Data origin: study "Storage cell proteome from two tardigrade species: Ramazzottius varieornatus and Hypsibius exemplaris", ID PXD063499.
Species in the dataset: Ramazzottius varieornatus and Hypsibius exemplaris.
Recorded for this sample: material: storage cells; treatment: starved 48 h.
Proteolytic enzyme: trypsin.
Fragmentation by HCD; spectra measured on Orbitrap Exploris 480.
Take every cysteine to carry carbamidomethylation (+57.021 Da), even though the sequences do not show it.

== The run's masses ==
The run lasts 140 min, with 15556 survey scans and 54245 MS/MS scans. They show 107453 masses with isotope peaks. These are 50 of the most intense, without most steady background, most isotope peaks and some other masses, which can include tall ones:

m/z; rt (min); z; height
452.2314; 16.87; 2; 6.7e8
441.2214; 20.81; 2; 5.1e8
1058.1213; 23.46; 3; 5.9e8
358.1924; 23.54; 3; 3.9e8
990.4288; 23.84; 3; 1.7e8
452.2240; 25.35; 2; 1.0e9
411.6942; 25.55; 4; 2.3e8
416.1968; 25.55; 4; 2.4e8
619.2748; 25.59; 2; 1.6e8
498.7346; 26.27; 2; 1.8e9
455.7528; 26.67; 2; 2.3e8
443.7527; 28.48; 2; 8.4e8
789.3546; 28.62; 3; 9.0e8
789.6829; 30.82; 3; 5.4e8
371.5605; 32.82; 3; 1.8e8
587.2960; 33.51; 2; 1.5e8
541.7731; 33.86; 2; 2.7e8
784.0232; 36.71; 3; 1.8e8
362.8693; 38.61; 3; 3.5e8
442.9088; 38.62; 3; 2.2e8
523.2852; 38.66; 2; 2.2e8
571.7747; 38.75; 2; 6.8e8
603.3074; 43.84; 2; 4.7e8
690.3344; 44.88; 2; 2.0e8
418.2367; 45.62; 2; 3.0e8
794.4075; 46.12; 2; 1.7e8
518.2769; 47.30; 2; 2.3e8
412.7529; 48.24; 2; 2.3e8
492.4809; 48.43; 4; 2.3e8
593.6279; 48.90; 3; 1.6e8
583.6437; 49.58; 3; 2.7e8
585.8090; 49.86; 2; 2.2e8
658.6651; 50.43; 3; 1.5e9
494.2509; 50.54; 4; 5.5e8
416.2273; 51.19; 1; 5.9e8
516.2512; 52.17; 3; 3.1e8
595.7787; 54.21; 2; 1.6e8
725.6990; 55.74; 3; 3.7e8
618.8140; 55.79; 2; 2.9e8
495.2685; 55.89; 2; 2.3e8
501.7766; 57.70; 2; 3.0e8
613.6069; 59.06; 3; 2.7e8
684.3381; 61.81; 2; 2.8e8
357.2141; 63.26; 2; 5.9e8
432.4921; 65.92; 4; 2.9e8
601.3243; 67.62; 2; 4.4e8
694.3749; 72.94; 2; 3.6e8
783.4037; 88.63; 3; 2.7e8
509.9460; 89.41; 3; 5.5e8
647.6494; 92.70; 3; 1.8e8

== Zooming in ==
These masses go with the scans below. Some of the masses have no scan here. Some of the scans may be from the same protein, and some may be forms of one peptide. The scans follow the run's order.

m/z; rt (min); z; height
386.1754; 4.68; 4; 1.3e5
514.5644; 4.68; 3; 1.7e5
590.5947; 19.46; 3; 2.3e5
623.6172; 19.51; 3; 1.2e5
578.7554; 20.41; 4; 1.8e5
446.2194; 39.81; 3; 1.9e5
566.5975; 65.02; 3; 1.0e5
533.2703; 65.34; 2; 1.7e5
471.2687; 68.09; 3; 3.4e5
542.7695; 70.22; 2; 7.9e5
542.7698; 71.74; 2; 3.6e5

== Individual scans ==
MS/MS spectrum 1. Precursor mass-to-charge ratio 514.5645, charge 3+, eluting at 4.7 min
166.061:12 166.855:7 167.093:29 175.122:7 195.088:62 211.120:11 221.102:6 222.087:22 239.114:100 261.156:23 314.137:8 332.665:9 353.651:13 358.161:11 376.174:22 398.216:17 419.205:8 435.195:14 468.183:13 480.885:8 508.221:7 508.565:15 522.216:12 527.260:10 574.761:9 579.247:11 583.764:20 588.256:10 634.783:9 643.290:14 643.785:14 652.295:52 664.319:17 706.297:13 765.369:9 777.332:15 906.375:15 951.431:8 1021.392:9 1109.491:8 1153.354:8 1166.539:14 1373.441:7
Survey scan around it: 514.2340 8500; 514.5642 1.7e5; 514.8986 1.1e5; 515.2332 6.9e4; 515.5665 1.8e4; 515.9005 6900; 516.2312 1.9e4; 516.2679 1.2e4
Proposed peptide: THHGSADATHEHNK
Est. probability: 0.99
Source protein: Uncharacterized protein (RvY_00942-1, A0A1D1UEJ7)
Fragment matches: 167.093 is HG-CO internal | 195.088 is HG internal | 211.120 is a2 | 221.102 is b2-H2O | 239.114 is b2 | 261.156 is y2 | 332.665 is y5 2+ | 353.651 is b7 2+ | 358.161 is b3-H2O | 376.174 is b3 | 398.216 is y3 | 435.195 is y12 3+ | 480.885 is y13 3+ | 508.221 is b10 2+ | 508.565 is prec-H2O 3+ | 527.260 is y4 | 574.761 is y11-H2O 2+ | 583.764 is y11 2+ | 643.290 is y12-H2O 2+ | 643.785 is y12-NH3 2+ | 652.295 is y12 2+ | 664.319 is y5 | 706.297 is b7 | 765.369 is y6 | 777.332 is b8 | 951.431 is y8 | 1109.491 is y10

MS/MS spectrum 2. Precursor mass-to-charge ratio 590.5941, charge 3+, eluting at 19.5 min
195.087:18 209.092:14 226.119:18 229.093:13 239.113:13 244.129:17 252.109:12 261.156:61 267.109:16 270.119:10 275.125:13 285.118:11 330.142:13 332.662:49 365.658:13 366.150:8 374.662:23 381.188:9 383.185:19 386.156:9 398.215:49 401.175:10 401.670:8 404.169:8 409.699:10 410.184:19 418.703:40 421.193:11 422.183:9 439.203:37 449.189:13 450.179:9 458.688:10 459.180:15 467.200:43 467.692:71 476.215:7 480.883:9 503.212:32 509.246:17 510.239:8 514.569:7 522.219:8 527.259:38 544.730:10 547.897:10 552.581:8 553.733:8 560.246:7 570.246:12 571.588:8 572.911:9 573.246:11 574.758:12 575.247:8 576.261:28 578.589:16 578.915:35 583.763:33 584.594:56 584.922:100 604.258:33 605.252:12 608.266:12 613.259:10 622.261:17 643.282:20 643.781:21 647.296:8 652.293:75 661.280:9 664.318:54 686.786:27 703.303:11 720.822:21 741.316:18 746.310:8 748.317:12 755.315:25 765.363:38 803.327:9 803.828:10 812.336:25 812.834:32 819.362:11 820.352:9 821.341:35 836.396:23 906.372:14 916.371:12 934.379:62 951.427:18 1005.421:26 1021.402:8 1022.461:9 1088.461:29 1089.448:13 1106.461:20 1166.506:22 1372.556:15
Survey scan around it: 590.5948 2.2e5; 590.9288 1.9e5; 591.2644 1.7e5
Against scan 1, this peptide measures about 228.09 Da heavier. Recurring here: scan 1's y3, y4, y5, y5 2+, y6, y8, y11 2+ and y12 2+. Moved by the same mass, divided by the ion's charge: scan 1's b2 to 467.200 (b5 here), b3 to 604.258 (b6 here), b7 to 934.379 (b10 here), b7 2+ to 467.692 (b10 2+ here), b8 to 1005.421 (b11 here).
Proposed peptide: GGNTHHGSADATHEHNK
Est. probability: 0.99
Source protein: Uncharacterized protein (RvY_00942-1, A0A1D1UEJ7)
Fragment matches: 195.087 is HG internal | 229.093 is b3 | 239.113 is TH internal | 244.129 is y2-NH3 | 252.109 is HN internal | 261.156 is y2 | 267.109 is HE internal | 275.125 is HH internal | 330.142 is b4 | 332.662 is y5 2+ | 365.658 is b8-H2O 2+ | 366.150 is b8-NH3 2+ | 374.662 is b8 2+ | 381.188 is y3-NH3 | 383.185 is y6 2+ | 386.156 is HEH-H2O internal | 398.215 is y3 | 401.175 is b9-H2O 2+ | 401.670 is b9-NH3 2+ | 404.169 is HEH internal | 409.699 is y7-H2O 2+ | 410.184 is b9 2+ | 418.703 is y7 2+ | 439.203 is a5 | 449.189 is b5-H2O | 450.179 is b5-NH3 | 458.688 is b10-H2O 2+ | 459.180 is b10-NH3 2+ | 467.200 is b5 | 467.692 is b10 2+ | 476.215 is y8 2+ | 503.212 is b11 2+ | 509.246 is y4-H2O | 514.569 is y14 3+ | 527.259 is y4 | 544.730 is b12-H2O 2+ | 552.581 is y15 3+ | 553.733 is b12 2+ | 571.588 is y16 3+ | 574.758 is y11-H2O 2+ | 575.247 is y11-NH3 2+ | 576.261 is a6 | 583.763 is y11 2+ | 584.594 is prec-H2O 3+ | 584.922 is prec-NH3 3+ | 604.258 is b6 | 613.259 is b13-H2O 2+ | 622.261 is b13 2+ | 643.781 is y12-NH3 2+ | 647.296 is y5-NH3 | 652.293 is y12 2+ | 661.280 is b7 | 664.318 is y5 | 686.786 is b14 2+ | 720.822 is y13 2+ | 746.310 is b15-H2O 2+ | 748.317 is b8 | 755.315 is b15 2+ | 765.363 is y6 | 803.327 is b16-H2O 2+ | 803.828 is b16-NH3 2+ | 812.336 is b16 2+ | 812.834 is b16 2+ iso1 | 836.396 is y7 | 916.371 is b10-H2O | 934.379 is b10 | 951.427 is y8 | 1005.421 is b11 | 1022.461 is y9 | 1088.461 is b12-H2O | 1106.461 is b12 | 1166.506 is y11 | 1372.556 is b14

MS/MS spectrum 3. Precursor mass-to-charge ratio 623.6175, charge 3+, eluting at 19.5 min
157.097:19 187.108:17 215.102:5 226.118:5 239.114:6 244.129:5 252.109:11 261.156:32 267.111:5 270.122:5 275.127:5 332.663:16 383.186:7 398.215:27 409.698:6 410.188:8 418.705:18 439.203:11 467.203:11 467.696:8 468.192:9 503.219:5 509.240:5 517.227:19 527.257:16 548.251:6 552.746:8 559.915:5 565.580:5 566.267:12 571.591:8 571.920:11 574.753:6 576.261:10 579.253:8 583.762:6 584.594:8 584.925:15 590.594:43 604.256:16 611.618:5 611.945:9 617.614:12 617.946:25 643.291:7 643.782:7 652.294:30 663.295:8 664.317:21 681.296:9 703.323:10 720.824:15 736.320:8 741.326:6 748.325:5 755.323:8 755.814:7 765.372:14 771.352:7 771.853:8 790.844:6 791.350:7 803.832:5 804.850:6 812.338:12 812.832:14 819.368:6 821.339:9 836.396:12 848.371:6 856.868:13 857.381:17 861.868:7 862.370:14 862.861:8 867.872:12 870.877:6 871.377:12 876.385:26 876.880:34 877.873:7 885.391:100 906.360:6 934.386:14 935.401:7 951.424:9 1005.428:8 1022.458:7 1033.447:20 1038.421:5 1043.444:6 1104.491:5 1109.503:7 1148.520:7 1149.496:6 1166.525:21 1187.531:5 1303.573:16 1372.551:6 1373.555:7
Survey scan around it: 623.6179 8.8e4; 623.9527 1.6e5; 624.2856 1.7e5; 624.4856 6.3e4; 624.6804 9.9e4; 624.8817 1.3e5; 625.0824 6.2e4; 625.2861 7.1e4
Relative to scan 2, this peptide measures about 99.07 Da heavier. Recurring here: that scan's y7 2+, y8, y9, y11, y11 2+, y12 2+, y13 2+ and y16 3+. Shifted by that mass, divided by the ion's charge: scan 2's b5 to 566.267 (b6 here), b6 to 703.323 (b7 here), b10 to 1033.447 (b11 here), b10 2+ to 517.227 (b11 2+ here), b11 to 1104.491 (b12 here).
Proposed peptide: VGGNTHHGSADATHEHNK
Est. probability: 0.99
Source protein: Uncharacterized protein (RvY_00942-1, A0A1D1UEJ7)
Fragment matches: 157.097 is b2 | 239.114 is TH internal | 244.129 is y2-NH3 | 252.109 is HN internal | 261.156 is y2 | 267.111 is HE internal | 275.127 is b6-NH3 2+ | 332.663 is y5 2+ | 383.186 is y6 2+ | 398.215 is y3 | 409.698 is y7-H2O 2+ | 410.188 is y7-NH3 2+ | 418.705 is y7 2+ | 503.219 is y9-NH3 2+ | 509.240 is y4-H2O | 517.227 is b11 2+ | 527.257 is y4 | 548.251 is b6-H2O | 552.746 is b12 2+ | 566.267 is b6 | 571.591 is y16 3+ | 574.753 is y11-H2O 2+ | 583.762 is y11 2+ | 590.594 is y17 3+ | 617.614 is prec-H2O 3+ | 617.946 is prec-NH3 3+ | 643.291 is y12-H2O 2+ | 643.782 is y12-NH3 2+ | 652.294 is y12 2+ | 664.317 is y5 | 703.323 is b7 | 720.824 is y13 2+ | 736.320 is b15 2+ | 765.372 is y6 | 771.352 is y14 2+ | 771.853 is y14 2+ iso1 | 804.850 is b16 2+ | 819.368 is y7-NH3 | 836.396 is y7 | 848.371 is y16-NH3 2+ | 856.868 is y16 2+ | 861.868 is b17 2+ | 862.370 is b17 2+ iso1 | 876.385 is y17-H2O 2+ | 876.880 is y17-NH3 2+ | 885.391 is y17 2+ | 951.424 is y8 | 1005.428 is y9-NH3 | 1022.458 is y9 | 1033.447 is b11 | 1104.491 is b12 | 1109.503 is y10 | 1148.520 is y11-H2O | 1149.496 is y11-NH3 | 1166.525 is y11 | 1187.531 is b13-H2O | 1303.573 is y12

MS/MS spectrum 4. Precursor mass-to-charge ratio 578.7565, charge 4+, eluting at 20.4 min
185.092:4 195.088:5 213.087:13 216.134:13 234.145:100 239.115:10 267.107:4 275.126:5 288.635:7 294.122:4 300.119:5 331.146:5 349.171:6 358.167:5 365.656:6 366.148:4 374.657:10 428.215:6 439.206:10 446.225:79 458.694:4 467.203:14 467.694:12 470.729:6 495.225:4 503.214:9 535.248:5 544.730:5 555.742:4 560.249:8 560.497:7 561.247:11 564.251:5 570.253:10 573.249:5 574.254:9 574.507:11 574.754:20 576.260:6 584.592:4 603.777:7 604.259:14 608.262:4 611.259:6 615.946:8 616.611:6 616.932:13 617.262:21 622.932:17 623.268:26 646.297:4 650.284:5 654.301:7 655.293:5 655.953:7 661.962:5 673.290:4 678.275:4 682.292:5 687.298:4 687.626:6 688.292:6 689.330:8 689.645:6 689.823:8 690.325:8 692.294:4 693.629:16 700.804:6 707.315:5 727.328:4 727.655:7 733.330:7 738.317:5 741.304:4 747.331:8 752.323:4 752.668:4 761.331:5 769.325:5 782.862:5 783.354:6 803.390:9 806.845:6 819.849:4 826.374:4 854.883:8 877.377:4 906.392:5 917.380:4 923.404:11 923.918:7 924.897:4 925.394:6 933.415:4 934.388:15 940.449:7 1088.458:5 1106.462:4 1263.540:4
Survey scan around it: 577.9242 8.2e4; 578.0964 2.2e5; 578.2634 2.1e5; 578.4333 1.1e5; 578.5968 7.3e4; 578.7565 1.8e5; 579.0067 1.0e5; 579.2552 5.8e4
Relative to scan 2, this peptide measures about 542.24 Da heavier. Recurring here: that scan's b5, b6, b8 2+, b10, b10 2+, b11 2+ and b12. Moved by the same mass, divided by the ion's charge: that scan's y2 to 803.390 (y7 here), y3 to 940.449 (y8 here), y5 2+ to 603.777 (y10 2+ here), y6 2+ to 654.301 (y11 2+ here), y7 2+ to 689.823 (y12 2+ here).
Proposed peptide: GGNTHHGSADATHEHNKDPDSK
Est. probability: 0.99
Source protein: Uncharacterized protein (RvY_00942-1, A0A1D1UEJ7)
Fragment matches: 185.092 is DP-CO internal | 195.088 is HG internal | 213.087 is DP internal | 216.134 is y2-H2O | 234.145 is y2 | 239.115 is TH internal | 267.107 is HE internal | 275.126 is HH internal | 294.122 is b6-NH3 2+ | 300.119 is PDS internal | 331.146 is b7 2+ | 349.171 is y3 | 365.656 is b8-H2O 2+ | 366.148 is b8-NH3 2+ | 374.657 is b8 2+ | 428.215 is y4-H2O | 439.206 is a5 | 446.225 is y4 | 458.694 is b10-H2O 2+ | 467.203 is b5 | 467.694 is b10 2+ | 470.729 is y8 2+ | 503.214 is b11 2+ | 535.248 is y9 2+ | 544.730 is b12-H2O 2+ | 561.247 is y5 | 570.253 is y16 3+ | 574.254 is prec-H2O 4+ | 574.507 is prec-NH3 4+ | 574.754 is prec-NH3 4+ iso1 | 584.592 is b17 3+ | 603.777 is y10 2+ | 604.259 is b6 | 615.946 is y17 3+ | 622.932 is b18 3+ | 623.268 is b18 3+ iso1 | 654.301 is y11 2+ | 655.293 is b19 3+ | 678.275 is b14-NH3 2+ | 689.823 is y12 2+ | 690.325 is y12 2+ iso1 | 693.629 is b20 3+ | 733.330 is y20 3+ | 738.317 is y13-H2O 2+ | 747.331 is y13 2+ | 752.323 is y21 3+ | 782.862 is y14 2+ | 803.390 is y7 | 826.374 is y15 2+ | 854.883 is y16 2+ | 923.404 is y17 2+ | 924.897 is b18-H2O 2+ | 925.394 is b18-NH3 2+ | 934.388 is b10 | 940.449 is y8 | 1088.458 is b12-H2O | 1106.462 is b12

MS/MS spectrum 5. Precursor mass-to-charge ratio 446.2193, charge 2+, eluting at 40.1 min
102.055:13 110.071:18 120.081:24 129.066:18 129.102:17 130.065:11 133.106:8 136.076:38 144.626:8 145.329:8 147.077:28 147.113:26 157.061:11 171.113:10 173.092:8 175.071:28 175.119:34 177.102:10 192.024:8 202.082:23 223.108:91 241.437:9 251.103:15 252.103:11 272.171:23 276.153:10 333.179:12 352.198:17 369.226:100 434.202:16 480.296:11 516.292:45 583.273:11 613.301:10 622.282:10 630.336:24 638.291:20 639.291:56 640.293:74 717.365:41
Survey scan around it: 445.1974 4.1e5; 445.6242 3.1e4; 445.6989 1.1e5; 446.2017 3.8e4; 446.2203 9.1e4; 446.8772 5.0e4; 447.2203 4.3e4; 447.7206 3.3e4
Proposed peptide: SSSNFPPR
Est. probability: 0.98
Source protein: Uncharacterized protein (RvY_00942-1, A0A1D1UEJ7)
Fragment matches: 120.081 is imm(F) | 147.077 is a2 | 157.061 is b2-H2O | 175.071 is b2 | 175.119 is y1 | 202.082 is SN internal | 272.171 is y2 | 352.198 is y3-NH3 | 369.226 is y3 | 516.292 is y4 | 613.301 is y5-NH3 | 630.336 is y5 | 717.365 is y6

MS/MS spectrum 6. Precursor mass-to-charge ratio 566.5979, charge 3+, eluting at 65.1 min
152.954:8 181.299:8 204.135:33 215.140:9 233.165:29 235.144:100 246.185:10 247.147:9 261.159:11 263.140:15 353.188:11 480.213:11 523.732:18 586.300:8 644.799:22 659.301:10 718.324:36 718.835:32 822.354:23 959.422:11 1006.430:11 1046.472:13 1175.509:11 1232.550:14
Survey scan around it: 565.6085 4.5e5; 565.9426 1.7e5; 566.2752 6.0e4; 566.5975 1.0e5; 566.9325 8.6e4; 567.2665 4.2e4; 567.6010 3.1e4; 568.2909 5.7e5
Proposed peptide: YVFLESHYDNPEGK
Est. probability: 0.99
Source protein: DOMON domain-containing protein (RvY_06862-1, A0A1D1V020)
Fragment matches: 204.135 is y2 | 233.165 is FL-CO internal | 235.144 is a2 | 247.147 is VF internal | 261.159 is FL internal | 263.140 is b2 | 480.213 is y8 2+ | 523.732 is y9 2+ | 644.799 is y11 2+ | 659.301 is y6 | 718.324 is y12 2+ | 822.354 is y7 | 959.422 is y8 | 1046.472 is y9 | 1175.509 is y10

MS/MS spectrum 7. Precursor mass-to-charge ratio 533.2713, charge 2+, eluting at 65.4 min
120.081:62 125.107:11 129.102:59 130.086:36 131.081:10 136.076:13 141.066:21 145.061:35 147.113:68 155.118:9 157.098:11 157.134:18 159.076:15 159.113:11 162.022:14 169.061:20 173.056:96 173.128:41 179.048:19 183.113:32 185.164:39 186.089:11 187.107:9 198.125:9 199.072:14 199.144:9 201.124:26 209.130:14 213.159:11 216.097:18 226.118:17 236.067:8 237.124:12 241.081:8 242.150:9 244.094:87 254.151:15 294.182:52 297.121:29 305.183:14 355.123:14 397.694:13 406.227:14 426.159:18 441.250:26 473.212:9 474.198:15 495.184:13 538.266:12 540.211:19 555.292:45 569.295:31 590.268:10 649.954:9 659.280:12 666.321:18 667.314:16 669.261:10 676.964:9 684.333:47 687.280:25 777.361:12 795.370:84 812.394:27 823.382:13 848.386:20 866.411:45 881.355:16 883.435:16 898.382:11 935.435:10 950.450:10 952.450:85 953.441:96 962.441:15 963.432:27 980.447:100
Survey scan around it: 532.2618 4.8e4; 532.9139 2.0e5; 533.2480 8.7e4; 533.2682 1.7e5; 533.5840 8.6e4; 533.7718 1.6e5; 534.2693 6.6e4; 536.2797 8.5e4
Proposed peptide: LS(-18.01)AQENFFK
Est. probability: 0.90
Source protein: Uncharacterized protein (RvY_00942-1, A0A1D1UEJ7)
Fragment matches: 120.081 is imm(F) | 129.102 is y1-H2O | 130.086 is y1-NH3 | 147.113 is y1 | 155.118 is a2 | 183.113 is b2 | 254.151 is b3 | 294.182 is y2 | 397.694 is y6-H2O 2+ | 441.250 is y3 | 538.266 is y4-NH3 | 555.292 is y4 | 666.321 is y5-H2O | 667.314 is y5-NH3 | 684.333 is y5 | 795.370 is y6-NH3 | 812.394 is y6 | 866.411 is y7-NH3 | 883.435 is y7 | 935.435 is y8-NH3 | 952.450 is y8

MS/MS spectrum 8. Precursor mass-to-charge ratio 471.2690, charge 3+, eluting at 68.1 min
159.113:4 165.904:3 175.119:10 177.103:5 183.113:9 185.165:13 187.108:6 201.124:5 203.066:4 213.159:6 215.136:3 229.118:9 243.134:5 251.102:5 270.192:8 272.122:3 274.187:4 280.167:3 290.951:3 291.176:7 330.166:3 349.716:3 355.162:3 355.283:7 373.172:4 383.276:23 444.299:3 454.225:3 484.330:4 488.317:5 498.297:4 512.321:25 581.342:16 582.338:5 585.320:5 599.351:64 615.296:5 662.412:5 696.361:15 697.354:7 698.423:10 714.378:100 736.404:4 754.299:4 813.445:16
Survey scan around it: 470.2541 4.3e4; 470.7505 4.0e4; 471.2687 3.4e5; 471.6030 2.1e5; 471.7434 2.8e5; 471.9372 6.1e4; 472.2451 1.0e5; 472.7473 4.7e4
Proposed peptide: not identified

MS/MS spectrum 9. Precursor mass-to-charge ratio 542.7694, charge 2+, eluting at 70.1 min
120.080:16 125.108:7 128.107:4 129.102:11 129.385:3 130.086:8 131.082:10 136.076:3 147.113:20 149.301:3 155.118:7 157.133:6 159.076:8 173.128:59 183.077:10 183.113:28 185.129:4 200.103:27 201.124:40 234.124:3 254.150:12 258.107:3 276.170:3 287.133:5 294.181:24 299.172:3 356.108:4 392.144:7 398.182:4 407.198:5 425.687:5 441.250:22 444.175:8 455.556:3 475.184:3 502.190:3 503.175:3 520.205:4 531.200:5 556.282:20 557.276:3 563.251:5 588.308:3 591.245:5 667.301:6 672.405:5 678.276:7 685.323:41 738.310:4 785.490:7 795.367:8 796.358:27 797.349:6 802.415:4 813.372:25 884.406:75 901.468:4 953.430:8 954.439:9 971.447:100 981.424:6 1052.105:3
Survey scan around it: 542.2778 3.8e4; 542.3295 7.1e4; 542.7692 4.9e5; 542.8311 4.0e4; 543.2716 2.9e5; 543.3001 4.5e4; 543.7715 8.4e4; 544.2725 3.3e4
Compared with scan 7, the neutral mass is about 19.00 Da heavier. The peaks in common include scan 7's y1, y2 and y3. Moved by the same mass: that scan's y8 to 971.447.
Proposed peptide: LSAQEN(+0.98)FFK
Est. probability: 0.99
Source protein: Uncharacterized protein (RvY_00942-1, A0A1D1UEJ7)
Fragment matches: 120.080 is imm(F) | 129.102 is y1-H2O | 130.086 is y1-NH3 | 131.082 is SA-CO internal | 147.113 is y1 | 159.076 is SA internal | 173.128 is a2 | 183.113 is b2-H2O | 200.103 is AQ internal | 201.124 is b2 | 254.150 is b3-H2O | 258.107 is QE internal | 276.170 is y2-H2O | 287.133 is SAQ internal | 294.181 is y2 | 392.144 is EN(+0.98)F internal | 398.182 is y6-H2O 2+ | 407.198 is y6 2+ | 441.250 is y3 | 444.175 is AQEN(+0.98) internal | 520.205 is QEN(+0.98)F internal | 556.282 is y4 | 667.301 is y5-H2O | 685.323 is y5 | 795.367 is y6-H2O | 796.358 is y6-NH3 | 813.372 is y6 | 884.406 is y7 | 953.430 is y8-H2O | 954.439 is y8-NH3 | 971.447 is y8

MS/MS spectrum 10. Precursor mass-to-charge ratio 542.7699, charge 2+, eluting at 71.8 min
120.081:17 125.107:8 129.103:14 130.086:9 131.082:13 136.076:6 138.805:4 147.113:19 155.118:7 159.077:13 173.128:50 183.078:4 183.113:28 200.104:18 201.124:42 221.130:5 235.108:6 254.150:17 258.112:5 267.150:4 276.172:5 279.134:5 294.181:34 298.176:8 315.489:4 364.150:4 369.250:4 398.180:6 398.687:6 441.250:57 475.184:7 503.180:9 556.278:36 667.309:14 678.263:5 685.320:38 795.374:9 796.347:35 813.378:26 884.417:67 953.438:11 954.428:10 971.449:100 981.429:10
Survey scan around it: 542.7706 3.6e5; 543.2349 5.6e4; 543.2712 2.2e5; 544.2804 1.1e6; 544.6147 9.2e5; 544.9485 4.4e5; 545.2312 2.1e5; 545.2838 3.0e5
The same precursor as scan 9, but 2 min later. Recurring here: scan 9's y1, y2, y3, y4, y5, y6, y7 and y8.
Proposed peptide: LSAQEN(+0.98)FFK
Est. probability: 0.99
Source protein: Uncharacterized protein (RvY_00942-1, A0A1D1UEJ7)
Fragment matches: 120.081 is imm(F) | 129.103 is y1-H2O | 130.086 is y1-NH3 | 131.082 is SA-CO internal | 147.113 is y1 | 159.077 is SA internal | 173.128 is a2 | 183.113 is b2-H2O | 200.104 is AQ internal | 201.124 is b2 | 254.150 is b3-H2O | 276.172 is y2-H2O | 294.181 is y2 | 441.250 is y3 | 556.278 is y4 | 667.309 is y5-H2O | 685.320 is y5 | 795.374 is y6-H2O | 796.347 is y6-NH3 | 813.378 is y6 | 884.417 is y7 | 953.438 is y8-H2O | 954.428 is y8-NH3 | 971.449 is y8

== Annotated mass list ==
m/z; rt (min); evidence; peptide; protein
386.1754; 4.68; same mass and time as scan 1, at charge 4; THHGSADATHEHNK; Uncharacterized protein (A0A1D1UEJ7)
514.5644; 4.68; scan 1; THHGSADATHEHNK; Uncharacterized protein (A0A1D1UEJ7)
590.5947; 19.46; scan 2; GGNTHHGSADATHEHNK; Uncharacterized protein (A0A1D1UEJ7)
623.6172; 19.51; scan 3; VGGNTHHGSADATHEHNK; Uncharacterized protein (A0A1D1UEJ7)
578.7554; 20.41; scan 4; GGNTHHGSADATHEHNKDPDSK; Uncharacterized protein (A0A1D1UEJ7)
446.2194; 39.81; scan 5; SSSNFPPR; Uncharacterized protein (A0A1D1UEJ7)
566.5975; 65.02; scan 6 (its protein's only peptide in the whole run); YVFLESHYDNPEGK; DOMON domain-containing protein (A0A1D1V020) (rests on one peptide)
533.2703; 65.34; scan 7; LS(-18.01)AQENFFK; Uncharacterized protein (A0A1D1UEJ7)
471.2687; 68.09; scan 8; unlabelled; -
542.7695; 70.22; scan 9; LSAQEN(+0.98)FFK; Uncharacterized protein (A0A1D1UEJ7)
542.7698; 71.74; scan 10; LSAQEN(+0.98)FFK; Uncharacterized protein (A0A1D1UEJ7)

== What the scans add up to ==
- Scans 1, 2, 3, 4, 5, 7, 9 and 10: 6 peptides of Uncharacterized protein (RvY_00942-1, A0A1D1UEJ7). These scans cover residues 220-251 and 258-265 of its 267 residues.